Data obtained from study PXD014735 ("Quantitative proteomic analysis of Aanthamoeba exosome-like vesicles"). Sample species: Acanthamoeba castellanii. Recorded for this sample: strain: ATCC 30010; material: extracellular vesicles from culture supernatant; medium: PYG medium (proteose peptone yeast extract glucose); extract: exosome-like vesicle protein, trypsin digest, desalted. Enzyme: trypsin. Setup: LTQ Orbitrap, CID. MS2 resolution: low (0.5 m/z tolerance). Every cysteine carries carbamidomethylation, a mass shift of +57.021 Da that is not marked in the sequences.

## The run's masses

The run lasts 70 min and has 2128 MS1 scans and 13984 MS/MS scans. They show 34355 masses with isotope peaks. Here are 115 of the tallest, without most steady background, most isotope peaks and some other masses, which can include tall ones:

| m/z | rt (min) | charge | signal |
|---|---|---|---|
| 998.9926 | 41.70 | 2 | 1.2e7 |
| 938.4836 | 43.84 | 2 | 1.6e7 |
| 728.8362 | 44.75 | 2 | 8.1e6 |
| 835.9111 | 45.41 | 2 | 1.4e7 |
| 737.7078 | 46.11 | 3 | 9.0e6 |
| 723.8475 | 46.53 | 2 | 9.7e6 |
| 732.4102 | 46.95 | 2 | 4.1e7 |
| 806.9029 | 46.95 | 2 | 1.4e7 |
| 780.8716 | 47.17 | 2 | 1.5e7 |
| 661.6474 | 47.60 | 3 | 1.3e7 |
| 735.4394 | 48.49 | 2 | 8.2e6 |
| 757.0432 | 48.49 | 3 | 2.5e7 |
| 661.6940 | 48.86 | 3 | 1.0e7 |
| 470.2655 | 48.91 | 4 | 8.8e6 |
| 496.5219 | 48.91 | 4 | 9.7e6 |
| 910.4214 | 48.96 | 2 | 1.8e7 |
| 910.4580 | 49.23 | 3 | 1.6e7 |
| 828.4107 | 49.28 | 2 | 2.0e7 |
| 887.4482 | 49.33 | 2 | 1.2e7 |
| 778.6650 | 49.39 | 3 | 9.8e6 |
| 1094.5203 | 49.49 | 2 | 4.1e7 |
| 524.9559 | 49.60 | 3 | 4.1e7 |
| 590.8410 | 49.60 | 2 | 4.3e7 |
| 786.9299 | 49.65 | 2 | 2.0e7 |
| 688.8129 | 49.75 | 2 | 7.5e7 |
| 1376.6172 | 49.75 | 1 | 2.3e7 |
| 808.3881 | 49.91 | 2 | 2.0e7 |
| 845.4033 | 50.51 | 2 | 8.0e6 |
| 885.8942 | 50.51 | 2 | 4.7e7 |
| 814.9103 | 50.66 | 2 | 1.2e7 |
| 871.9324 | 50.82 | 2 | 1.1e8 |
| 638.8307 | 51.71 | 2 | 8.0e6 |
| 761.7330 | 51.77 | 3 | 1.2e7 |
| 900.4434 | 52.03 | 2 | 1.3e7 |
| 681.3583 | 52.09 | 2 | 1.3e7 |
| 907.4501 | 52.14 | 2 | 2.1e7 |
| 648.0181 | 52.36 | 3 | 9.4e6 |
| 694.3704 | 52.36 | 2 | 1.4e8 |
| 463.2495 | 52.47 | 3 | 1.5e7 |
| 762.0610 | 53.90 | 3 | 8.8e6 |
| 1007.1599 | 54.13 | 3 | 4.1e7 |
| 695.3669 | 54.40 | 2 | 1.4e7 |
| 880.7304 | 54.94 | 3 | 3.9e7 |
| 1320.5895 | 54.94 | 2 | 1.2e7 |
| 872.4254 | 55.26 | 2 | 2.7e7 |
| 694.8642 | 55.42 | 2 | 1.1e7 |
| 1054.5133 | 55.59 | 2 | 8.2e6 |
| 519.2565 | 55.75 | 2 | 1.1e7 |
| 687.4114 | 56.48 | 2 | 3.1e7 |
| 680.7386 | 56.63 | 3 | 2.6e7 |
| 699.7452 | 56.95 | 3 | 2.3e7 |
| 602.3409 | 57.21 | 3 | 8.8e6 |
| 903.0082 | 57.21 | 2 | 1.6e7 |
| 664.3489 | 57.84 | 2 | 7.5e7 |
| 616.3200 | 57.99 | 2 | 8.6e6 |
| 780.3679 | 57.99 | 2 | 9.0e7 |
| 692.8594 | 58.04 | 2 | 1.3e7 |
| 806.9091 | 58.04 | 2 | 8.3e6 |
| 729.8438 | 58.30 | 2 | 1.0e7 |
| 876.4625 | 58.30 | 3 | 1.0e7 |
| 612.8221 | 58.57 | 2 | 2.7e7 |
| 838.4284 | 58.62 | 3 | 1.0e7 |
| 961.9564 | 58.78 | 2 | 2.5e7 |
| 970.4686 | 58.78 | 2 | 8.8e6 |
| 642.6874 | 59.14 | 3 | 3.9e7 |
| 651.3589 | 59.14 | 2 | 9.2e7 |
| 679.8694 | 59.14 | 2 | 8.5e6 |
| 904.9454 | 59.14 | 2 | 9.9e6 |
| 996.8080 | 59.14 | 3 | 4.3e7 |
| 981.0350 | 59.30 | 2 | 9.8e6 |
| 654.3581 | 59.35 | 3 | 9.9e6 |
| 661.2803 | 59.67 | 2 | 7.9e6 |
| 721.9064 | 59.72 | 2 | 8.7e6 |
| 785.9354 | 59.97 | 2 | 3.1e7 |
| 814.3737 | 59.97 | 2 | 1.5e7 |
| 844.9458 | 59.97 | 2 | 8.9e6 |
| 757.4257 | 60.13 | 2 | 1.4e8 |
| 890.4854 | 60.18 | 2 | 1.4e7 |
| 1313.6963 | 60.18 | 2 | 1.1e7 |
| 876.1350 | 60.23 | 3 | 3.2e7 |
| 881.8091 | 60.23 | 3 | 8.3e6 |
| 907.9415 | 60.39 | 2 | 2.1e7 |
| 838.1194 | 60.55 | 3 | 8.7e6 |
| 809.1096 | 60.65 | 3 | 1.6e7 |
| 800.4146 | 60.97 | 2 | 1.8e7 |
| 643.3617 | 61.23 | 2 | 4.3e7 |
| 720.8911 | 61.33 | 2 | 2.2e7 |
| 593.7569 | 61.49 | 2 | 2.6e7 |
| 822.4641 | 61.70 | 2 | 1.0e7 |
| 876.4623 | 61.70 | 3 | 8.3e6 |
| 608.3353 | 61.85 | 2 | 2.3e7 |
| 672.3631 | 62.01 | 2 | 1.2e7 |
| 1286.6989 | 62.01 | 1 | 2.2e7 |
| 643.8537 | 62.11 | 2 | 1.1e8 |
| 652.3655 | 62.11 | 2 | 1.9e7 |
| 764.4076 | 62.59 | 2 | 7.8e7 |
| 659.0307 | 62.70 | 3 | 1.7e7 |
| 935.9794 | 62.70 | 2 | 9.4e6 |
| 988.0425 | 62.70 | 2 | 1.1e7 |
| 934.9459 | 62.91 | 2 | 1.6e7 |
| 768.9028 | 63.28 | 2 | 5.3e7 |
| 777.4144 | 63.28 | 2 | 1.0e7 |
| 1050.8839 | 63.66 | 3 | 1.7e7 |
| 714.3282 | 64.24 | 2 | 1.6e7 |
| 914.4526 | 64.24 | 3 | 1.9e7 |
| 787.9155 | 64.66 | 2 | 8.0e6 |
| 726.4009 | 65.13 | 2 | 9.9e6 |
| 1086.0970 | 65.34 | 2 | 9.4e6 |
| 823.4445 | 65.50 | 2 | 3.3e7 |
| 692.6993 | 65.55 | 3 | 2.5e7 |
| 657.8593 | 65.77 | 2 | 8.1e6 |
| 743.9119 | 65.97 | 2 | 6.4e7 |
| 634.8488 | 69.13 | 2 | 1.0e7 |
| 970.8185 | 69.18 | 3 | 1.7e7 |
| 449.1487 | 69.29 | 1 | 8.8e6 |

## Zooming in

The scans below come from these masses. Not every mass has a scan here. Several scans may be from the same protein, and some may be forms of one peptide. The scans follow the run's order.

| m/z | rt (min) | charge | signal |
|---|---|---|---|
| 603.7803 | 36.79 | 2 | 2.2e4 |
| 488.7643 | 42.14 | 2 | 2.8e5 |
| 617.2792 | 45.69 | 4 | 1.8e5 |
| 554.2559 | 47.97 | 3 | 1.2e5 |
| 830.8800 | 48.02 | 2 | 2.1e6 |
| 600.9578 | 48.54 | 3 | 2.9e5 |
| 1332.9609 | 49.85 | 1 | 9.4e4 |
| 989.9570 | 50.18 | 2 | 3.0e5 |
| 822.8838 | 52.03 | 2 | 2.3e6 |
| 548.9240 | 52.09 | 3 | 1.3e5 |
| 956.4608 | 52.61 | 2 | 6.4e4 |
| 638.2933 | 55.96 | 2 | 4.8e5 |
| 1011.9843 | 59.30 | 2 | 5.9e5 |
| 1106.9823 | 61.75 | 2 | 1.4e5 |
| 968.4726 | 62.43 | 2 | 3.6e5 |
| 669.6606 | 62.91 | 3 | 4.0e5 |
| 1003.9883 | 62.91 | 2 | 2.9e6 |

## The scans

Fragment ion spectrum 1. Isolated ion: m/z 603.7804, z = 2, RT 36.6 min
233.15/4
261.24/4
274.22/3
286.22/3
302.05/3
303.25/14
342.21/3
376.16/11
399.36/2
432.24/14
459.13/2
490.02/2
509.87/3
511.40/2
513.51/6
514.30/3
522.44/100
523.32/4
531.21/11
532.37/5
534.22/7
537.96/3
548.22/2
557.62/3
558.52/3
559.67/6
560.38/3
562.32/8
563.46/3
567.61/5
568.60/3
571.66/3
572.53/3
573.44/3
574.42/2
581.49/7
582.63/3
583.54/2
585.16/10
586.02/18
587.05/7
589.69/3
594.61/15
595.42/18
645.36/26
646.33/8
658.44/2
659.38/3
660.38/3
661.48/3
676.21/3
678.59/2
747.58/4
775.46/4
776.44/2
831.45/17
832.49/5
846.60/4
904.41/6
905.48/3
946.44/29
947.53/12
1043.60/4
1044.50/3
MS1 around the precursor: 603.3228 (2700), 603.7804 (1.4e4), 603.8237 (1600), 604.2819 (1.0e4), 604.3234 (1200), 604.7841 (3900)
Likeliest peptide: YPDWNVEQR
Estimated confidence: almost certain
Protein: linoleate 8R-lipoxygenase (ACA1_097600, L8GJT1)
Assignments:
* 303.25 = y2 +QR
* 432.24 = y3 +E
* 531.21 = y4 +V
* 645.36 = y5 +N
* 831.45 = y6 +W
* 946.44 = y7 +D
* 1043.60 = y8 +P
* 522.44 = y8++
* 261.24 = b2 +YP
* 376.16 = b3 +D
* 562.32 = b4 +W
* 676.21 = b5 +N
* 775.46 = b6 +V
* 904.41 = b7 +E
* 286.22 = y2-NH3
* 233.15 = a2
* 534.22 = a4
* 594.61 = parent-H2O++
* 532.37 = y4 13C
* 563.46 = b4 13C
* 646.33 = y5 13C
* 776.44 = b6 13C
* 832.49 = y6 13C
* 905.48 = b7 13C
* 947.53 = y7 13C
* 1044.50 = y8 13C

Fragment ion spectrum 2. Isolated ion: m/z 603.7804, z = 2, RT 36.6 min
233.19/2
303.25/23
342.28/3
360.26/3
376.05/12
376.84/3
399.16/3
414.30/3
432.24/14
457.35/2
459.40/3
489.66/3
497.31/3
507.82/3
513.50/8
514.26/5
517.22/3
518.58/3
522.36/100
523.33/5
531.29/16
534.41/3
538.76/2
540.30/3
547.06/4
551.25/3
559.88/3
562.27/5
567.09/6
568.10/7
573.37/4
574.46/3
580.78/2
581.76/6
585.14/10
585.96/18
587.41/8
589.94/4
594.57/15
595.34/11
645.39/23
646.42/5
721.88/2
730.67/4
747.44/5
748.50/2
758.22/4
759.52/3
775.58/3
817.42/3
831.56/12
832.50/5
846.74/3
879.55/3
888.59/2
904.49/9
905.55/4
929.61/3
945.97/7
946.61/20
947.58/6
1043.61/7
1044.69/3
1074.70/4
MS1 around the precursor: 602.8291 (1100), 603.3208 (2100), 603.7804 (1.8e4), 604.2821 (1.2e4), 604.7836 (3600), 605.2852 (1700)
Same precursor as scan 1 and at about the same time. The peaks in common include that scan's y2, y3, y4, y5, y6, y7, y8 and y8++.
Likeliest peptide: YPDWNVEQR
Estimated confidence: almost certain
Protein: linoleate 8R-lipoxygenase (ACA1_097600, L8GJT1)
Assignments:
* 303.25 = y2 +QR
* 432.24 = y3 +E
* 531.29 = y4 +V
* 645.39 = y5 +N
* 831.56 = y6 +W
* 946.61 = y7 +D
* 1043.61 = y8 +P
* 522.36 = y8++
* 376.05 = b3 +YPD
* 562.27 = b4 +W
* 775.58 = b6 +NV
* 904.49 = b7 +E
* 414.30 = y3-H2O
* 233.19 = a2
* 594.57 = parent-H2O++
* 646.42 = y5 13C
* 832.50 = y6 13C
* 905.55 = b7 13C
* 947.58 = y7 13C
* 1044.69 = y8 13C

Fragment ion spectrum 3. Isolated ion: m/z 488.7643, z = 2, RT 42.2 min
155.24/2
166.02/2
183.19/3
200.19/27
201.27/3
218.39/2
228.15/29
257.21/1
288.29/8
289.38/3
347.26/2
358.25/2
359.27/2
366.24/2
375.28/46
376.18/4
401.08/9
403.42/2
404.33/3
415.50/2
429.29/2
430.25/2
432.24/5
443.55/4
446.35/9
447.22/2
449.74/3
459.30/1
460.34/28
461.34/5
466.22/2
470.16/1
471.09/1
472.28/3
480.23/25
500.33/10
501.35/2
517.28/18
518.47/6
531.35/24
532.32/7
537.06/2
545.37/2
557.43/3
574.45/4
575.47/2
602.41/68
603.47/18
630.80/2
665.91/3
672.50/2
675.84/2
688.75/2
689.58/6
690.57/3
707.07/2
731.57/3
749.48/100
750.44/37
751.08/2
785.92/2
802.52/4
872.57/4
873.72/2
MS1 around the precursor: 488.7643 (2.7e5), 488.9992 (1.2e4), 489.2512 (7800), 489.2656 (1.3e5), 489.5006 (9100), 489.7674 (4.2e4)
Likeliest peptide: NLFAAGDLR
Estimated confidence: almost certain
Protein: linoleate 8R-lipoxygenase (ACA1_097600, L8GJT1)
Assignments:
* 288.29 = y2 +LR
* 403.42 = y3 +D
* 460.34 = y4 +G
* 531.35 = y5 +A
* 602.41 = y6 +A
* 749.48 = y7 +F
* 228.15 = b2 +NL
* 375.28 = b3 +F
* 446.35 = b4 +A
* 517.28 = b5 +A
* 574.45 = b6 +G
* 802.52 = b8 +DL
* 358.25 = b3-NH3
* 429.29 = b4-NH3
* 500.33 = b5-NH3
* 557.43 = b6-NH3
* 200.19 = a2
* 347.26 = a3
* 376.18 = b3 13C
* 447.22 = b4 13C
* 461.34 = y4 13C
* 501.35 = b5-NH3 13C
* 518.47 = b5 13C
* 532.32 = y5 13C
* 575.47 = b6 13C
* 603.47 = y6 13C
* 750.44 = y7 13C

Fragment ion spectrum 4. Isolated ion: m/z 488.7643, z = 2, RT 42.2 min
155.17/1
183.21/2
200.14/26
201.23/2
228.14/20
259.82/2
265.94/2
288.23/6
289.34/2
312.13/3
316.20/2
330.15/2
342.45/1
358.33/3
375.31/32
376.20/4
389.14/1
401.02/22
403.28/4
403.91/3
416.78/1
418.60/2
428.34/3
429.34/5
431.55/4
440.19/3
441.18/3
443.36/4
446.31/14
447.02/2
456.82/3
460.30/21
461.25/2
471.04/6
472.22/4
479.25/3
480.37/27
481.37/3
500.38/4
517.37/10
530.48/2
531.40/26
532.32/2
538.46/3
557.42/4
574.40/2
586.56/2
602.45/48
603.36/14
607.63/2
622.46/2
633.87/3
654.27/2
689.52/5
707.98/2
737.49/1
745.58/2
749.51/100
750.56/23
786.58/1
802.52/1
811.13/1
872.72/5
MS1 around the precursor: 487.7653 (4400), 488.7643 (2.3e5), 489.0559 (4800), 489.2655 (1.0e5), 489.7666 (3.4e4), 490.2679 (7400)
The same precursor as scan 3 and at about the same time. The peaks in common include that scan's b6, b8, y2, y3, y4, y5, y6 and y7.
Likeliest peptide: NLFAAGDLR
Estimated confidence: almost certain
Protein: linoleate 8R-lipoxygenase (ACA1_097600, L8GJT1)
Assignments:
* 288.23 = y2 +LR
* 403.28 = y3 +D
* 460.30 = y4 +G
* 531.40 = y5 +A
* 602.45 = y6 +A
* 749.51 = y7 +F
* 228.14 = b2 +NL
* 375.31 = b3 +F
* 446.31 = b4 +A
* 517.37 = b5 +A
* 574.40 = b6 +G
* 689.52 = b7 +D
* 802.52 = b8 +L
* 443.36 = y4-NH3
* 358.33 = b3-NH3
* 428.34 = b4-H2O
* 429.34 = b4-NH3
* 500.38 = b5-NH3
* 557.42 = b6-NH3
* 200.14 = a2
* 376.20 = b3 13C
* 461.25 = y4 13C
* 532.32 = y5 13C
* 603.36 = y6 13C
* 750.56 = y7 13C

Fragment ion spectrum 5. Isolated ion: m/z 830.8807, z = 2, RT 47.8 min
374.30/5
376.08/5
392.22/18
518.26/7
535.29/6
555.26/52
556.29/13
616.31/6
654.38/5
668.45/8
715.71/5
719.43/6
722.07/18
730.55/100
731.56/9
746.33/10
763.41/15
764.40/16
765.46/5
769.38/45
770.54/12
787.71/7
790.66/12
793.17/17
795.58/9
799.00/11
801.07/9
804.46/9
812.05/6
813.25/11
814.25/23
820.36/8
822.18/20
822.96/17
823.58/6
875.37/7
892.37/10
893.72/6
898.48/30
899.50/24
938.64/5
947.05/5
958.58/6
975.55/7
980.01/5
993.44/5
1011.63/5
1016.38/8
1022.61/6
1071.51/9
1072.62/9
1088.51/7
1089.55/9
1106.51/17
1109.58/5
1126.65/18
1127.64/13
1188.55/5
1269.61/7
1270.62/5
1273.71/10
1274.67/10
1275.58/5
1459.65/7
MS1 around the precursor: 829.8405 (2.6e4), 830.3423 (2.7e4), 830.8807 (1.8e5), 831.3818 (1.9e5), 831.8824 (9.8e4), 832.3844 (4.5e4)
Likeliest peptide: SNWM[Oxidation]DLETIYGSTK
Estimated confidence: almost certain
Protein: linoleate 8R-lipoxygenase (ACA1_097600, L8GJT1)
Assignments:
* 392.22 = y4
* 555.26 = y5 +Y
* 668.45 = y6 +I
* 769.38 = y7 +T
* 898.48 = y8 +E
* 1011.63 = y9 +L
* 1126.65 = y10 +D
* 1273.71 = y11 +M[Oxidation]
* 1459.65 = y12 +W
* 730.55 = y12++
* 535.29 = b4
* 763.41 = b6 +DL
* 892.37 = b7 +E
* 993.44 = b8 +T
* 1106.51 = b9 +I
* 1269.61 = b10 +Y
* 374.30 = y4-H2O
* 1109.58 = y10-NH3
* 518.26 = b4-NH3
* 746.33 = b6-NH3
* 875.37 = b7-NH3
* 975.55 = b8-H2O
* 1088.51 = b9-H2O
* 1089.55 = b9-NH3
* 822.18 = parent-H2O++
* 556.29 = y5 13C
* 770.54 = y7 13C
* 1127.64 = y10 13C
* 1270.62 = b10 13C

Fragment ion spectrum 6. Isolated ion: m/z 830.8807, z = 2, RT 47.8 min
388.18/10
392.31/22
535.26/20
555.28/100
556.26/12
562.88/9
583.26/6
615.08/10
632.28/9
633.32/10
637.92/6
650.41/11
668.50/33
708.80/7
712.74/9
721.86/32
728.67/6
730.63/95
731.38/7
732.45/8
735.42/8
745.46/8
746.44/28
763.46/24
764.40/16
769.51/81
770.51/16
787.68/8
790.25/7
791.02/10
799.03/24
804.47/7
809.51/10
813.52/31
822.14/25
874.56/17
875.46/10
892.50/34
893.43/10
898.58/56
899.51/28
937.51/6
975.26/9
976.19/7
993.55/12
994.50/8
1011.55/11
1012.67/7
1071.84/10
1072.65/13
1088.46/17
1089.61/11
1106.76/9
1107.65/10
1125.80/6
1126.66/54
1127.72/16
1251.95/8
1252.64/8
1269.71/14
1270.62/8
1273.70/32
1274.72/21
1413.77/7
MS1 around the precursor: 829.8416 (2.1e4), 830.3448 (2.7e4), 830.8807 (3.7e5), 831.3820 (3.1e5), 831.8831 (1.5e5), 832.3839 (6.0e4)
The same precursor as scan 5 and at about the same time. The peaks in common include scan 5's y5, y6, y7, y8, y9, y10, y11 and y12++.
Likeliest peptide: SNWM[Oxidation]DLETIYGSTK
Estimated confidence: almost certain
Protein: linoleate 8R-lipoxygenase (ACA1_097600, L8GJT1)
Assignments:
* 392.31 = y4
* 555.28 = y5 +Y
* 668.50 = y6 +I
* 769.51 = y7 +T
* 898.58 = y8 +E
* 1011.55 = y9 +L
* 1126.66 = y10 +D
* 1273.70 = y11 +M[Oxidation]
* 730.63 = y12++ +W
* 787.68 = y13++ +N
* 388.18 = b3 +SNW
* 535.26 = b4 +M[Oxidation]
* 763.46 = b6 +DL
* 892.50 = b7 +E
* 993.55 = b8 +T
* 1269.71 = b10 +IY
* 1413.77 = b12 +GS
* 632.28 = b5-H2O
* 633.32 = b5-NH3
* 745.46 = b6-H2O
* 746.44 = b6-NH3
* 1252.64 = b10-NH3
* 735.42 = a6
* 650.41 = b5 or y6-H2O
* 822.14 = parent-H2O++
* 556.26 = y5 13C
* 770.51 = y7 13C
* 893.43 = b7 13C
* 899.51 = y8 13C
* 994.50 = b8 13C
* 1012.67 = y9 13C
* 1127.72 = y10 13C
* 1270.62 = b10 13C
* 1274.72 = y11 13C

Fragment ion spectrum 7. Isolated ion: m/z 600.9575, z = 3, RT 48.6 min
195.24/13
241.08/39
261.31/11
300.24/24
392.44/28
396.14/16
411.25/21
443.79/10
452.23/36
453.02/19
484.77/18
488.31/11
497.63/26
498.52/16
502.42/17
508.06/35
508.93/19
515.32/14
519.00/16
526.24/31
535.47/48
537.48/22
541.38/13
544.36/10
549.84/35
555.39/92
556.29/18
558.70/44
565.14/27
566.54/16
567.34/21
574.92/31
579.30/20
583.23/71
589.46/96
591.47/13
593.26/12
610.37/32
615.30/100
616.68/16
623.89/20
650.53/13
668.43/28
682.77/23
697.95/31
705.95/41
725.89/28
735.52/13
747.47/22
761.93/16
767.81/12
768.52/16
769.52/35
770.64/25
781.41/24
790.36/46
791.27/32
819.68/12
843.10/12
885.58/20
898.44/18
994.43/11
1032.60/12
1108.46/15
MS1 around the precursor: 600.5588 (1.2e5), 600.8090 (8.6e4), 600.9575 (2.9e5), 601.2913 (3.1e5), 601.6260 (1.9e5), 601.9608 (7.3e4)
Against scan 5, this peptide measures about 140.10 Da heavier. Recurring here: scan 5's y4, y5, y6, y7 and y8. Shifted by that mass: scan 5's b7 to 1032.60 (b8 here).
Likeliest peptide: RSNWMDLETIYGSTK
Estimated confidence: almost certain
Protein: linoleate 8R-lipoxygenase (ACA1_097600, L8GJT1)
Assignments:
* 392.44 = y4
* 555.39 = y5 +Y
* 668.43 = y6 +I
* 769.52 = y7 +T
* 898.44 = y8 +E
* 544.36 = b4
* 790.36 = b6 +MD
* 452.23 = b7++ +L
* 1032.60 = b8 +E
* 567.34 = b9++ +T
* 623.89 = b10++ +I
* 508.06 = b8-H2O++
* 768.52 = b13-H2O++
* 556.29 = y5 13C

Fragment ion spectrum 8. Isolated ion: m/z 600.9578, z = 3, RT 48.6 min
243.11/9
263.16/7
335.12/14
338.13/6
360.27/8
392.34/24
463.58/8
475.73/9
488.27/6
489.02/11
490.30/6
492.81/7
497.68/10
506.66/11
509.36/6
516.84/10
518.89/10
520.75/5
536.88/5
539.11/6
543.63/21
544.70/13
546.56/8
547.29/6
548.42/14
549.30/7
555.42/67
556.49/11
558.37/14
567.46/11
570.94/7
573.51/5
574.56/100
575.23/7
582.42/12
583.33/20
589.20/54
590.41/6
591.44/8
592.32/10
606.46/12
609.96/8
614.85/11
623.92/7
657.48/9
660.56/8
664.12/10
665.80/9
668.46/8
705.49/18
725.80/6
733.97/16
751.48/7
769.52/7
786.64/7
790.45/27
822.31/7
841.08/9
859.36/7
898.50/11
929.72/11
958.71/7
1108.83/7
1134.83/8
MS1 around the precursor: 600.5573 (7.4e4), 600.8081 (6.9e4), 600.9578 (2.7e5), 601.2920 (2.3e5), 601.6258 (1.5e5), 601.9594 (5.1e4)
The same precursor as scan 7 and at about the same time. Recurring here: scan 7's b6, b9++, b10++, y4, y5, y6, y7 and y8.
Likeliest peptide: RSNWMDLETIYGSTK
Estimated confidence: almost certain
Protein: linoleate 8R-lipoxygenase (ACA1_097600, L8GJT1)
Assignments:
* 392.34 = y4
* 555.42 = y5 +Y
* 668.46 = y6 +I
* 769.52 = y7 +T
* 898.50 = y8 +E
* 506.66 = y9++ +L
* 790.45 = b6
* 516.84 = b8++ +LE
* 567.46 = b9++ +T
* 623.92 = b10++ +I
* 705.49 = b11++ +Y
* 733.97 = b12++ +G
* 751.48 = y7-H2O
* 657.48 = b5-H2O
* 558.37 = b9-H2O++
* 614.85 = b10-H2O++
* 556.49 = y5 13C

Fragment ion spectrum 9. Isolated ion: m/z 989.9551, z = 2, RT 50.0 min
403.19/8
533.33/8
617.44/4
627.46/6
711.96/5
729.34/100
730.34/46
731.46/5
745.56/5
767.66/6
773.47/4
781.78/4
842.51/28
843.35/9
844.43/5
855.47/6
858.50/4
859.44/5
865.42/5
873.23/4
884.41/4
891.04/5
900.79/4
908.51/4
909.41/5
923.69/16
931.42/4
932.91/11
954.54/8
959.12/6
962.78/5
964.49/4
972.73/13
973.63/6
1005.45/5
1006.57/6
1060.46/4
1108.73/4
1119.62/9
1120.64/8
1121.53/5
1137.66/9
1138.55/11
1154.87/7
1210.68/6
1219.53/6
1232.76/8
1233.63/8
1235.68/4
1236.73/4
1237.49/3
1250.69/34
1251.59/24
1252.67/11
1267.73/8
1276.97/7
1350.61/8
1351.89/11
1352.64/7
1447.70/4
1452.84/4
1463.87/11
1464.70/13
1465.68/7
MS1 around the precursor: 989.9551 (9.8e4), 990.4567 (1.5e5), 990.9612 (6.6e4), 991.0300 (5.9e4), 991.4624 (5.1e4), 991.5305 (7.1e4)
Likeliest peptide: CELILDDDYLPVNDER
Estimated confidence: almost certain
Protein: linoleate 8R-lipoxygenase (ACA1_097600, L8GJT1)
Assignments:
* 533.33 = y4
* 729.34 = y6 +PV
* 842.51 = y7 +L
* 1005.45 = y8 +Y
* 1235.68 = y10 +DD
* 1350.61 = y11 +D
* 1463.87 = y12 +L
* 403.19 = b3 +CEL
* 859.44 = b7
* 1137.66 = b9 +DY
* 1250.69 = b10 +L
* 1119.62 = b9-H2O
* 1232.76 = b10-H2O
* 730.34 = y6 13C
* 843.35 = y7 13C
* 1236.73 = y10 13C
* 1251.59 = b10 13C

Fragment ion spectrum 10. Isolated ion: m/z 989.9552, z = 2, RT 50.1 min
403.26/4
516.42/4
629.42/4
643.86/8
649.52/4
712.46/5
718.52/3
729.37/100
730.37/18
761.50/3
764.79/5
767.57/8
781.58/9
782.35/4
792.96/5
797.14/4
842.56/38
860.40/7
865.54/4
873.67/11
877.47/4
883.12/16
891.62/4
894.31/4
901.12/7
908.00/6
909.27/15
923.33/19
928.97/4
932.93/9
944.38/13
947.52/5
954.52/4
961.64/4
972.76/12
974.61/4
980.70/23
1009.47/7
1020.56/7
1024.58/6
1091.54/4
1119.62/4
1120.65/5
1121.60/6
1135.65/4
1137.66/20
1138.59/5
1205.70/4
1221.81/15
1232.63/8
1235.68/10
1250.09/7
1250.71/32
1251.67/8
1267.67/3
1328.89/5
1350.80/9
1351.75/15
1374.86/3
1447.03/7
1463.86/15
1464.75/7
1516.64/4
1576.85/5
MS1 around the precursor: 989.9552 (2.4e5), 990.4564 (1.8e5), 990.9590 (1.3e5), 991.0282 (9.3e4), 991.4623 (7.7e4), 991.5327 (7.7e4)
Same precursor as scan 9 and at about the same time. Shared peaks include scan 9's b3, b9, b10, y6, y7, y10, y11 and y12.
Likeliest peptide: CELILDDDYLPVNDER
Estimated confidence: almost certain
Protein: linoleate 8R-lipoxygenase (ACA1_097600, L8GJT1)
Assignments:
* 729.37 = y6
* 842.56 = y7 +L
* 1120.65 = y9 +DY
* 1235.68 = y10 +D
* 1350.80 = y11 +D
* 1463.86 = y12 +L
* 1576.85 = y13 +I
* 403.26 = b3 +CEL
* 516.42 = b4 +I
* 629.42 = b5 +L
* 974.61 = b8 +DDD
* 1137.66 = b9 +Y
* 1250.71 = b10 +L
* 712.46 = y6-NH3
* 1119.62 = b9-H2O
* 1232.63 = b10-H2O
* 730.37 = y6 13C
* 1138.59 = b9 13C
* 1251.67 = b10 13C
* 1464.75 = y12 13C

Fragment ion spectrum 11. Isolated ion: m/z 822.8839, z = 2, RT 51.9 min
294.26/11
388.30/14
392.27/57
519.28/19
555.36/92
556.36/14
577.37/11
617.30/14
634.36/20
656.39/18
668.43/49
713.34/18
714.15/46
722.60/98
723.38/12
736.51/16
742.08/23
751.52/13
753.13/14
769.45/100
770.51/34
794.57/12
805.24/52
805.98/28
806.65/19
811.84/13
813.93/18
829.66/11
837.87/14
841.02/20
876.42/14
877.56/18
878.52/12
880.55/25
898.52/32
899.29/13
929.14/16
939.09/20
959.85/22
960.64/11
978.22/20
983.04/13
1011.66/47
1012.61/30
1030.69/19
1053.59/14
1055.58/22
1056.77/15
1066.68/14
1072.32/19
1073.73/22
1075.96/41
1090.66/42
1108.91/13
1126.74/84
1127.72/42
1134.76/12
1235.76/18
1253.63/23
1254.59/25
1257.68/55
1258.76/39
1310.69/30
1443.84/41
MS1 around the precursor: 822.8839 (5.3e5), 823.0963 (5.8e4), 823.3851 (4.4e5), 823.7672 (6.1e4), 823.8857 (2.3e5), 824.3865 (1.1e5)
Against scan 5, the neutral mass is about 15.99 Da lighter. Shared peaks include that scan's y4, y5, y6, y7, y8, y9 and y10. Moved by the same mass: scan 5's b4 to 519.28, b7 to 876.42, b9 to 1090.66, b10 to 1253.63, y11 to 1257.68.
Likeliest peptide: SNWMDLETIYGSTK
Estimated confidence: almost certain
Protein: linoleate 8R-lipoxygenase (ACA1_097600, L8GJT1)
Assignments:
* 392.27 = y4
* 555.36 = y5 +Y
* 668.43 = y6 +I
* 769.45 = y7 +T
* 898.52 = y8 +E
* 1011.66 = y9 +L
* 1126.74 = y10 +D
* 1257.68 = y11 +M
* 1443.84 = y12 +W
* 722.60 = y12++
* 388.30 = b3 +SNW
* 519.28 = b4 +M
* 634.36 = b5 +D
* 876.42 = b7 +LE
* 1090.66 = b9 +TI
* 1253.63 = b10 +Y
* 1310.69 = b11 +G
* 751.52 = y7-H2O
* 880.55 = y8-H2O
* 617.30 = b5-NH3
* 813.93 = parent-H2O++
* 556.36 = y5 13C
* 770.51 = y7 13C
* 1012.61 = y9 13C
* 1127.72 = y10 13C
* 1258.76 = y11 13C

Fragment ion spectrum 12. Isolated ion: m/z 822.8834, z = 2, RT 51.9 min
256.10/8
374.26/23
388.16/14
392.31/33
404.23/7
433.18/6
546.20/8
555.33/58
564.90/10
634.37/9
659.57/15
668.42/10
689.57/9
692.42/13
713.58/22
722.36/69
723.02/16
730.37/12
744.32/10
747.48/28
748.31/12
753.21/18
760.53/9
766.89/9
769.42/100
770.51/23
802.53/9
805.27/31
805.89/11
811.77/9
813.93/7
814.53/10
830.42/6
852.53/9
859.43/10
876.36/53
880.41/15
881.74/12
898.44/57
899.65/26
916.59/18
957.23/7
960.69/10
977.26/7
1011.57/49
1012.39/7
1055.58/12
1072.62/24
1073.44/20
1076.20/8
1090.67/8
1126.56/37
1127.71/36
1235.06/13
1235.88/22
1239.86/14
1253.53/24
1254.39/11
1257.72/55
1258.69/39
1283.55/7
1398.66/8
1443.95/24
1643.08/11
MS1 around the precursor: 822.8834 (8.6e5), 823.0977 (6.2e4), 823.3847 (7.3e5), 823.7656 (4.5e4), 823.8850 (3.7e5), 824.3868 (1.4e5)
Same precursor as scan 11 and at about the same time. The peaks in common include scan 11's y5, y6, y7, y8, y9, y10, y11 and y12++.
Likeliest peptide: SNWMDLETIYGSTK
Estimated confidence: almost certain
Protein: linoleate 8R-lipoxygenase (ACA1_097600, L8GJT1)
Assignments:
* 392.31 = y4
* 555.33 = y5 +Y
* 668.42 = y6 +I
* 769.42 = y7 +T
* 898.44 = y8 +E
* 1011.57 = y9 +L
* 1126.56 = y10 +D
* 1257.72 = y11 +M
* 722.36 = y12++ +W
* 388.16 = b3 +SNW
* 634.37 = b5 +MD
* 747.48 = b6 +L
* 876.36 = b7 +E
* 977.26 = b8 +T
* 1253.53 = b10 +IY
* 374.26 = y4-H2O
* 880.41 = y8-H2O
* 730.37 = b6-NH3
* 859.43 = b7-NH3
* 813.93 = parent-H2O++
* 748.31 = b6 13C
* 770.51 = y7 13C
* 1012.39 = y9 13C
* 1254.39 = b10 13C
* 1258.69 = y11 13C

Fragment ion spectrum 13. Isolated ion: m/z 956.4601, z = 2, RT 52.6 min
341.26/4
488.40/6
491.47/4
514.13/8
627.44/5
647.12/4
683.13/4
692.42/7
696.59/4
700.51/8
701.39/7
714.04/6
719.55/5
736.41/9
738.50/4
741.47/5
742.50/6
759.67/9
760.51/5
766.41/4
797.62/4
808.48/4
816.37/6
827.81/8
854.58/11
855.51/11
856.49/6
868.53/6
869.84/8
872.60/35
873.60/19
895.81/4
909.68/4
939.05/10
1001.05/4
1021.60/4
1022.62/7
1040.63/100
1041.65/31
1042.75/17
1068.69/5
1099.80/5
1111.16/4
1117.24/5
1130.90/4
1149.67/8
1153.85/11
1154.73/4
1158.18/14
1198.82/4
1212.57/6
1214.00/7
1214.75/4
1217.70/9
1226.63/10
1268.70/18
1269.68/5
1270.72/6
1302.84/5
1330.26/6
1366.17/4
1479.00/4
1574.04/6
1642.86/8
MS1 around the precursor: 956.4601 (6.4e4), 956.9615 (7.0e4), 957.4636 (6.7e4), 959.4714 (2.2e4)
Likeliest peptide: GDLMNIDIPAGDPDFPPK
Estimated confidence: highly likely
Protein: linoleate 8R-lipoxygenase (ACA1_097600, L8GJT1)
Assignments:
* 341.26 = y3 +PPK
* 488.40 = y4 +F
* 700.51 = y6 +PD
* 1040.63 = y10
* 1153.85 = y11 +I
* 1268.70 = y12 +D
* 759.67 = b7
* 1212.57 = b12
* 797.62 = y7-H2O
* 627.44 = b6-NH3
* 741.47 = b7-H2O
* 742.50 = b7-NH3
* 854.58 = b8-H2O or y8-H2O
* 872.60 = y8 or b8
* 760.51 = b7 13C
* 1041.65 = y10 13C
* 1154.73 = y11 13C
* 1269.68 = y12 13C

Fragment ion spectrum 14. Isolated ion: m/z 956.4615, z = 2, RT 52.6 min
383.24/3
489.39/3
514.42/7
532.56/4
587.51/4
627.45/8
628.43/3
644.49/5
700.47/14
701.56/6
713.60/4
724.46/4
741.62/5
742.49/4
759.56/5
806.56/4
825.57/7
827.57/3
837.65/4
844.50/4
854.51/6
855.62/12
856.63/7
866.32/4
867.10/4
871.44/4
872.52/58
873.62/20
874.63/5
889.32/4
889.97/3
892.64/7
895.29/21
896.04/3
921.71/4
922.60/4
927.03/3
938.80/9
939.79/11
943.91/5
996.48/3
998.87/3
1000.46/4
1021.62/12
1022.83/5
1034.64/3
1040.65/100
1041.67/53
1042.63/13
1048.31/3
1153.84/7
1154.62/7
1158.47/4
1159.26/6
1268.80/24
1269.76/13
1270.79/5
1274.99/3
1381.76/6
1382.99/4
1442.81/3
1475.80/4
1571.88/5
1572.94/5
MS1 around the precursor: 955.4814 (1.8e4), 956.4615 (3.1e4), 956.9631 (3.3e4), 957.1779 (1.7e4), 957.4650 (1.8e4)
The same precursor as scan 13 and at about the same time. Recurring here: scan 13's b7, y6, y10, y11 and y12.
Likeliest peptide: GDLMNIDIPAGDPDFPPK
Estimated confidence: highly likely
Protein: linoleate 8R-lipoxygenase (ACA1_097600, L8GJT1)
Assignments:
* 700.47 = y6
* 1040.65 = y10
* 1153.84 = y11 +I
* 1268.80 = y12 +D
* 1381.76 = y13 +I
* 644.49 = b6
* 759.56 = b7 +D
* 1571.88 = b15
* 514.42 = b5-NH3
* 627.45 = b6-NH3
* 844.50 = a8
* 855.62 = b8-NH3 or y8-NH3
* 872.52 = y8 or b8
* 628.43 = b6-NH3 13C
* 701.56 = y6 13C
* 1041.67 = y10 13C
* 1269.76 = y12 13C
* 1572.94 = b15 13C

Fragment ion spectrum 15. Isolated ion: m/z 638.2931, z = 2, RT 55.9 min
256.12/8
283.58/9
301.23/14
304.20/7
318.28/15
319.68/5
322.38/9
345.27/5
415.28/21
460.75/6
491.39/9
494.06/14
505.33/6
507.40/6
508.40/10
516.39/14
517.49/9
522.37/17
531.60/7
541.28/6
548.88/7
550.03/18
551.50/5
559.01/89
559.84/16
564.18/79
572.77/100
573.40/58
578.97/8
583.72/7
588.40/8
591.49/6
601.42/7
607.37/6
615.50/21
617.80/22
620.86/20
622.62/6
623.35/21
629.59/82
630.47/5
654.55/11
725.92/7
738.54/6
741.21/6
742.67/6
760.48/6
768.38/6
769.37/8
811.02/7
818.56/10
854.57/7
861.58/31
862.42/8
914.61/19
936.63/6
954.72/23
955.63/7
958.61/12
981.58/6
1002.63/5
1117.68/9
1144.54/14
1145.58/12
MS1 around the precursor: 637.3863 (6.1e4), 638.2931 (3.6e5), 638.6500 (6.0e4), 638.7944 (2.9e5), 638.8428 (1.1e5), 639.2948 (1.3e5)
Likeliest peptide: TGYWDHTPWL
Estimated confidence: almost certain
Protein: linoleate 8R-lipoxygenase (ACA1_097600, L8GJT1)
Assignments:
* 318.28 = y2 +WL
* 415.28 = y3 +P
* 516.39 = y4 +T
* 768.38 = y6 +DH
* 1117.68 = y8 +YW
* 322.38 = b3 +TGY
* 508.40 = b4 +W
* 623.35 = b5 +D
* 760.48 = b6 +H
* 861.58 = b7 +T
* 958.61 = b8 +P
* 1144.54 = b9 +W
* 572.77 = b9++
* 301.23 = y2-NH3
* 936.63 = y7-H2O
* 578.97 = y9-H2O++
* 304.20 = b3-H2O
* 629.59 = parent-H2O++
* 862.42 = b7 13C
* 1145.58 = b9 13C

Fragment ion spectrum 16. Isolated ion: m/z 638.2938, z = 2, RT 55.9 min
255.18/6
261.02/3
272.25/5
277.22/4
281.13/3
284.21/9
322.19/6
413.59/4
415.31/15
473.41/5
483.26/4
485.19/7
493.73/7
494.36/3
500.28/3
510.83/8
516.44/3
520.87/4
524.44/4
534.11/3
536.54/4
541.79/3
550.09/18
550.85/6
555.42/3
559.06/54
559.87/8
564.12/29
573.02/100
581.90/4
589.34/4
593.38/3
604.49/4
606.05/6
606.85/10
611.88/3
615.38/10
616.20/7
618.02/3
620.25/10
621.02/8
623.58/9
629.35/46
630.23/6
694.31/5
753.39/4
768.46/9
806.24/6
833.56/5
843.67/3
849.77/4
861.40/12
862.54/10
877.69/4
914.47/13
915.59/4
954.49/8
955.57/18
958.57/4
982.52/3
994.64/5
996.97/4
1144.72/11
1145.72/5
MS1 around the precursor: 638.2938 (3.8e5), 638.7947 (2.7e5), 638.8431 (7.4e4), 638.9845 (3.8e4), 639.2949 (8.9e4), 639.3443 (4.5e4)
The same precursor as scan 15 and at about the same time. The peaks in common include scan 15's b3, b7, b8, b9, b9++, y3, y4 and y6.
Likeliest peptide: TGYWDHTPWL
Estimated confidence: almost certain
Protein: linoleate 8R-lipoxygenase (ACA1_097600, L8GJT1)
Assignments:
* 415.31 = y3 +PWL
* 516.44 = y4 +T
* 768.46 = y6 +DH
* 954.49 = y7 +W
* 559.06 = y8++ +Y
* 322.19 = b3 +TGY
* 861.40 = b7
* 958.57 = b8 +P
* 1144.72 = b9 +W
* 573.02 = b9++
* 629.35 = parent-H2O++
* 1145.72 = b9 13C

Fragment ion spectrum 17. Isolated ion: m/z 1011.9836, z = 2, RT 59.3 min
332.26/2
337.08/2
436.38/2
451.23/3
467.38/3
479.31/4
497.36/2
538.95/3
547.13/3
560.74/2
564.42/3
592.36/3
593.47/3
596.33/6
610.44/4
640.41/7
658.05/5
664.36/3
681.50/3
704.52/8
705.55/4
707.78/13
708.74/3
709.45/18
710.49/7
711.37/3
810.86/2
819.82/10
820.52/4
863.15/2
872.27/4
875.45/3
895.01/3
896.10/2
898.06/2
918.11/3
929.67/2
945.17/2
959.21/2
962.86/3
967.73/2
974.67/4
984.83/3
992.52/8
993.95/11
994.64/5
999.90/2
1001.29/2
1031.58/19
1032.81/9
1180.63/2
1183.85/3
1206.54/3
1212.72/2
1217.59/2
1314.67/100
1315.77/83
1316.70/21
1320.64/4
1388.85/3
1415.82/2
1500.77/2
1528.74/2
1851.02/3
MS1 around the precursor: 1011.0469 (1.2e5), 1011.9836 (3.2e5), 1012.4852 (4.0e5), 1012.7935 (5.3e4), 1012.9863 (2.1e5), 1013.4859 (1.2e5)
Likeliest peptide: AYFIDVPWPDDPTAIM[Oxidation]R
Estimated confidence: almost certain
Protein: linoleate 8R-lipoxygenase (ACA1_097600, L8GJT1)
Assignments:
* 704.52 = y6
* 819.82 = y7 +D
* 1031.58 = y9 +PD
* 1217.59 = y10 +W
* 1314.67 = y11 +P
* 658.05 = y11++
* 707.78 = y12++ +V
* 1528.74 = y13 +D
* 895.01 = y15++ +FI
* 610.44 = b5
* 709.45 = b6 +V
* 992.52 = b8 +PW
* 592.36 = b5-H2O
* 974.67 = b8-H2O
* 467.38 = a4
* 681.50 = a6
* 705.55 = y6 13C
* 710.49 = b6 13C
* 1315.77 = y11 13C

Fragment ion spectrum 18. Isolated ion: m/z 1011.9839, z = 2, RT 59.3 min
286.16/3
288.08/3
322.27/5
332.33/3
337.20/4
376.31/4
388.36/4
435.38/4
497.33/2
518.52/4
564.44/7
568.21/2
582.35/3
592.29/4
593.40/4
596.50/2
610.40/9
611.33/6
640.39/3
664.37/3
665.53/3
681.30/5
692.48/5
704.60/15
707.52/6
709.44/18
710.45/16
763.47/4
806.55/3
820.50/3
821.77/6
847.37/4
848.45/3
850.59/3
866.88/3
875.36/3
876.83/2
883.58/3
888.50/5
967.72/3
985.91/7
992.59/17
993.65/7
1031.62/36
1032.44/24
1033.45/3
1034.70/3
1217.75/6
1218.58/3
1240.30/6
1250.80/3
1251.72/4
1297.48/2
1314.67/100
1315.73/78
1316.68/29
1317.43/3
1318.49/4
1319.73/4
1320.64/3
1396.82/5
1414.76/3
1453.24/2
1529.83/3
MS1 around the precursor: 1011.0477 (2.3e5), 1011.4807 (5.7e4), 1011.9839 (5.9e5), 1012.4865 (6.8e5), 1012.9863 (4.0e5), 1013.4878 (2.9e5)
The same precursor as scan 17 and at about the same time. Recurring here: scan 17's b5, b6, b8, y6, y9, y10, y11 and y12++.
Likeliest peptide: AYFIDVPWPDDPTAIM[Oxidation]R
Estimated confidence: almost certain
Protein: linoleate 8R-lipoxygenase (ACA1_097600, L8GJT1)
Assignments:
* 322.27 = y2 +M[Oxidation]R
* 435.38 = y3 +I
* 704.60 = y6 +PTA
* 1031.62 = y9 +PDD
* 1217.75 = y10 +W
* 1314.67 = y11 +P
* 707.52 = y12++ +V
* 610.40 = b5
* 709.44 = b6 +V
* 806.55 = b7 +P
* 992.59 = b8 +W
* 1319.73 = b11 +PDD
* 1396.82 = y12-NH3
* 592.29 = b5-H2O
* 582.35 = a5
* 993.65 = b8 13C
* 1032.44 = y9 13C
* 1218.58 = y10 13C
* 1315.73 = y11 13C
* 1320.64 = b11 13C

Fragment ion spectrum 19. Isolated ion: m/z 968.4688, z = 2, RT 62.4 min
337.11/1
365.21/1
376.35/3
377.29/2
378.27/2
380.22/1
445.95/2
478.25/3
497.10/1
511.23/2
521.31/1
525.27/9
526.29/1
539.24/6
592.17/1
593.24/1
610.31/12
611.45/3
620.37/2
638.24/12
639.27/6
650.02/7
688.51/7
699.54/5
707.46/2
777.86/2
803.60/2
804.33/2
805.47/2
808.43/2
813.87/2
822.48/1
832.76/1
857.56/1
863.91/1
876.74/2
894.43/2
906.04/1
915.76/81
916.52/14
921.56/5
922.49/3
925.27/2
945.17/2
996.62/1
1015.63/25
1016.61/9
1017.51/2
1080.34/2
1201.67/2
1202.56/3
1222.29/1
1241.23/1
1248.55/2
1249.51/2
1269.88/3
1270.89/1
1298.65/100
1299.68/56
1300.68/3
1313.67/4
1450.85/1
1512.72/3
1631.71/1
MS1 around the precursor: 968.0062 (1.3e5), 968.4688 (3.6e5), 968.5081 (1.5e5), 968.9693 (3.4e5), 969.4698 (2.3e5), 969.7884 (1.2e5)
Likeliest peptide: YFIDVPWPDDPTAIMR
Estimated confidence: almost certain
Protein: linoleate 8R-lipoxygenase (ACA1_097600, L8GJT1)
Assignments:
* 688.51 = y6
* 803.60 = y7 +D
* 1015.63 = y9 +PD
* 1201.67 = y10 +W
* 1298.65 = y11 +P
* 650.02 = y11++
* 699.54 = y12++ +V
* 1512.72 = y13 +D
* 539.24 = b4
* 638.24 = b5 +V
* 921.56 = b7 +PW
* 610.31 = a5
* 707.46 = a6
* 639.27 = b5 13C
* 922.49 = b7 13C
* 1016.61 = y9 13C
* 1299.68 = y11 13C

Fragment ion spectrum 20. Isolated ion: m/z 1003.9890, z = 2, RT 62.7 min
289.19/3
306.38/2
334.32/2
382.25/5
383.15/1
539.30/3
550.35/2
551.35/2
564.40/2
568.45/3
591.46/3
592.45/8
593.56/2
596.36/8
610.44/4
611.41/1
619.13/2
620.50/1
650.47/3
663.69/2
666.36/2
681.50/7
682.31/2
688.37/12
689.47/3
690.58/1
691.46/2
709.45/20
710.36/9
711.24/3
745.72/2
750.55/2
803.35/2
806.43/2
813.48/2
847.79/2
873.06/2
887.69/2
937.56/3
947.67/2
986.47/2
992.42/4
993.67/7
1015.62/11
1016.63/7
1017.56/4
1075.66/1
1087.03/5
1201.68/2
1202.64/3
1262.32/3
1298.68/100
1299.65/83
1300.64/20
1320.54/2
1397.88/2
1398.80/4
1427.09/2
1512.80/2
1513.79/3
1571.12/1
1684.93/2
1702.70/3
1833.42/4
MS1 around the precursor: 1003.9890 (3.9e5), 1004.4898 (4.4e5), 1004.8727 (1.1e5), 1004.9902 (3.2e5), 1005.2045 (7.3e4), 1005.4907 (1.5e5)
Relative to scan 17, the neutral mass is about 15.99 Da lighter. Shared peaks include that scan's b5, b6 and b8. Shifted by that mass: that scan's y6 to 688.37, y7 to 803.35, y9 to 1015.62, y11 to 1298.68.
Likeliest peptide: AYFIDVPWPDDPTAIMR
Estimated confidence: almost certain
Protein: linoleate 8R-lipoxygenase (ACA1_097600, L8GJT1)
Assignments:
* 591.46 = y5
* 688.37 = y6 +P
* 803.35 = y7 +D
* 1015.62 = y9 +PD
* 1298.68 = y11 +PW
* 1397.88 = y12 +V
* 813.48 = y14++ +ID
* 382.25 = b3 +AYF
* 610.44 = b5 +ID
* 709.45 = b6 +V
* 806.43 = b7 +P
* 992.42 = b8 +W
* 289.19 = y2-NH3
* 691.46 = b6-H2O
* 1398.80 = b12-H2O
* 681.50 = a6
* 592.45 = b5-H2O or y10-H2O++
* 383.15 = b3 13C
* 611.41 = b5 13C
* 689.47 = y6 13C
* 710.36 = b6 13C
* 1016.63 = y9 13C
* 1299.65 = y11 13C

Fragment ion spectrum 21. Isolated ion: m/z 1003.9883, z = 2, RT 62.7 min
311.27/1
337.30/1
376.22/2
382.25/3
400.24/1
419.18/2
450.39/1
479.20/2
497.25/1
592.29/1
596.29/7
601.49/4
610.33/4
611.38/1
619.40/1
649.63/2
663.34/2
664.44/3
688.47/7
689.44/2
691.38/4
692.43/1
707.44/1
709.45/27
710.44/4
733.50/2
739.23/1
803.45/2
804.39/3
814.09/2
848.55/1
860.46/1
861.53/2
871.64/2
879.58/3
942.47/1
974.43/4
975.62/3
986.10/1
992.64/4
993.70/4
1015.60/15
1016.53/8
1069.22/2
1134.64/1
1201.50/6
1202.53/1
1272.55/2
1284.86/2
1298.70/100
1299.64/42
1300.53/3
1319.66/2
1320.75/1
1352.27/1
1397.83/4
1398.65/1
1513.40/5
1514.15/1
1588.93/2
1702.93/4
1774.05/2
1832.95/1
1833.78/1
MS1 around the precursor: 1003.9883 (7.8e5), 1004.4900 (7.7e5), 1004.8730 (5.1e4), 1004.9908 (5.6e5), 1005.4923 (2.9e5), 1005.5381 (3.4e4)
The same precursor as scan 20 and at about the same time. Recurring here: that scan's b5, b6, b8, y6, y7, y9, y11 and y12.
Likeliest peptide: AYFIDVPWPDDPTAIMR
Estimated confidence: almost certain
Protein: linoleate 8R-lipoxygenase (ACA1_097600, L8GJT1)
Assignments:
* 419.18 = y3 +IMR
* 688.47 = y6 +PTA
* 803.45 = y7 +D
* 1015.60 = y9 +PD
* 1201.50 = y10 +W
* 601.49 = y10++
* 1298.70 = y11 +P
* 1397.83 = y12 +V
* 382.25 = b3 +AYF
* 610.33 = b5 +ID
* 709.45 = b6 +V
* 992.64 = b8 +PW
* 1319.66 = b11 +PDD
* 1588.93 = b14 +PTA
* 1832.95 = b16 +IM
* 691.38 = b6-H2O
* 974.43 = b8-H2O
* 611.38 = b5 13C
* 689.44 = y6 13C
* 692.43 = b6-H2O 13C
* 710.44 = b6 13C
* 975.62 = b8-H2O 13C
* 1016.53 = y9 13C
* 1202.53 = y10 13C
* 1299.64 = y11 13C
* 1320.75 = b11 13C
* 1833.78 = b16 13C

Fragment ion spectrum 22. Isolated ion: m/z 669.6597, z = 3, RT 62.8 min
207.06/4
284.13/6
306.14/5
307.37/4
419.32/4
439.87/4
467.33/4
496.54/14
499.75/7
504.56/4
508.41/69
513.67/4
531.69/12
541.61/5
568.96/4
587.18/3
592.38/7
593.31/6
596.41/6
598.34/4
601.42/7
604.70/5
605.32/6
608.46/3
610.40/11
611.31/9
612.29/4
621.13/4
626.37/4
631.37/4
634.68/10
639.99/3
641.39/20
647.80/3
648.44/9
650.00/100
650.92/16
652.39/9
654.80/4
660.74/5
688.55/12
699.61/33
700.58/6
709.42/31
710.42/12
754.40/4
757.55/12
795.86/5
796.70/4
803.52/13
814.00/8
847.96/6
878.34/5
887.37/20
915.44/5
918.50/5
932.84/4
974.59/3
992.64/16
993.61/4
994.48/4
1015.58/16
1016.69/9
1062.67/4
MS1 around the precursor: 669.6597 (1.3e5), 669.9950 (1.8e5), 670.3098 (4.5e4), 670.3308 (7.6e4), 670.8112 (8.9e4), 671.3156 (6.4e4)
Same neutral mass as scan 21, in a different charge state and at about the same time. Shared peaks include that scan's b5, b6, b8, y3, y6, y7, y9 and y10++.
Likeliest peptide: AYFIDVPWPDDPTAIMR
Estimated confidence: almost certain
Protein: linoleate 8R-lipoxygenase (ACA1_097600, L8GJT1)
Assignments:
* 419.32 = y3 +IMR
* 688.55 = y6 +PTA
* 803.52 = y7 +D
* 918.50 = y8 +D
* 1015.58 = y9 +P
* 508.41 = y9++
* 601.42 = y10++ +W
* 650.00 = y11++ +P
* 699.61 = y12++ +V
* 887.37 = y15++ +FID
* 610.40 = b5
* 709.42 = b6 +V
* 992.64 = b8 +PW
* 974.59 = b8-H2O
* 710.42 = b6 13C
* 993.61 = b8 13C
* 1016.69 = y9 13C

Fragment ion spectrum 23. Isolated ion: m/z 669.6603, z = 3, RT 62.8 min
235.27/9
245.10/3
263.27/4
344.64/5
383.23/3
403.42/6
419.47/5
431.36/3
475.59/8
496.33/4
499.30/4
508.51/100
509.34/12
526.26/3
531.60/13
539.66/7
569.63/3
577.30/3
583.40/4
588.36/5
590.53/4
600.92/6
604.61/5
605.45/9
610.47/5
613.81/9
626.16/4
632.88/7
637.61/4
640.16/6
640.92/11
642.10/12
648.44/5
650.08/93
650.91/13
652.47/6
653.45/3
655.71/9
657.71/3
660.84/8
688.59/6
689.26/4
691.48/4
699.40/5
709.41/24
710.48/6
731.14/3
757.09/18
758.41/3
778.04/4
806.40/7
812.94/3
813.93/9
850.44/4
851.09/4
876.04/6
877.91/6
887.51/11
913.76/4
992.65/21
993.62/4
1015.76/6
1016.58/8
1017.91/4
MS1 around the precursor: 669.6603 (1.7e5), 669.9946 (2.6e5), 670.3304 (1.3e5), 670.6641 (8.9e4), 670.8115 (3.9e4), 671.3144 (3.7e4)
Same precursor as scan 22 and at about the same time. Recurring here: scan 22's b5, b6, b8, y3, y6, y9, y9++ and y11++.
Likeliest peptide: AYFIDVPWPDDPTAIMR
Estimated confidence: almost certain
Protein: linoleate 8R-lipoxygenase (ACA1_097600, L8GJT1)
Assignments:
* 419.47 = y3 +IMR
* 688.59 = y6 +PTA
* 1015.76 = y9 +PDD
* 508.51 = y9++
* 650.08 = y11++ +PW
* 757.09 = y13++ +DV
* 235.27 = b2 +AY
* 610.47 = b5 +FID
* 709.41 = b6 +V
* 806.40 = b7 +P
* 992.65 = b8 +W
* 640.92 = y11-H2O++
* 710.48 = b6 13C
* 993.62 = b8 13C

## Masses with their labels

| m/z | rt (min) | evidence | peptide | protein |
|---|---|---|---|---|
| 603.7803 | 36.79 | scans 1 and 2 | YPDWNVEQR | linoleate 8R-lipoxygenase (L8GJT1) |
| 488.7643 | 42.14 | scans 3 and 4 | NLFAAGDLR | linoleate 8R-lipoxygenase (L8GJT1) |
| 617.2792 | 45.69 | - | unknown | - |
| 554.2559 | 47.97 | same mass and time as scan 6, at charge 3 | SNWM[Oxidation]DLETIYGSTK | linoleate 8R-lipoxygenase (L8GJT1) |
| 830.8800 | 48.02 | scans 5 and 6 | SNWM[Oxidation]DLETIYGSTK | linoleate 8R-lipoxygenase (L8GJT1) |
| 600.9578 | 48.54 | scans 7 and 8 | RSNWMDLETIYGSTK | linoleate 8R-lipoxygenase (L8GJT1) |
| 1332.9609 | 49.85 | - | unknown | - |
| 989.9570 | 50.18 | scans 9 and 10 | CELILDDDYLPVNDER | linoleate 8R-lipoxygenase (L8GJT1) |
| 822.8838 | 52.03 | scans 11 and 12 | SNWMDLETIYGSTK | linoleate 8R-lipoxygenase (L8GJT1) |
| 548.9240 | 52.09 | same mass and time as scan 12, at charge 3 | SNWMDLETIYGSTK | linoleate 8R-lipoxygenase (L8GJT1) |
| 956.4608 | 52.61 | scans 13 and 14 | GDLMNIDIPAGDPDFPPK | linoleate 8R-lipoxygenase (L8GJT1) |
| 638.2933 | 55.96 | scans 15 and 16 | TGYWDHTPWL | linoleate 8R-lipoxygenase (L8GJT1) |
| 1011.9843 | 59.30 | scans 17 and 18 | AYFIDVPWPDDPTAIM[Oxidation]R | linoleate 8R-lipoxygenase (L8GJT1) |
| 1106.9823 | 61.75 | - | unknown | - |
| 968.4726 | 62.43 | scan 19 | YFIDVPWPDDPTAIMR | linoleate 8R-lipoxygenase (L8GJT1) |
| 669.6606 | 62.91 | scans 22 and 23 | AYFIDVPWPDDPTAIMR | linoleate 8R-lipoxygenase (L8GJT1) |
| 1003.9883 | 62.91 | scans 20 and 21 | AYFIDVPWPDDPTAIMR | linoleate 8R-lipoxygenase (L8GJT1) |

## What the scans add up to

- Scans 1, 2, 3, 4, 5, 6, 7, 8, 9, 10, 11, 12, 13, 14, 15, 16, 17, 18, 19, 20, 21, 22 and 23: 9 peptides of linoleate 8R-lipoxygenase (ACA1_097600, L8GJT1). These scans cover residues 178-187, 208-225, 252-266, 283-298, 312-320, 349-357 and 379-395 of its 1175 residues.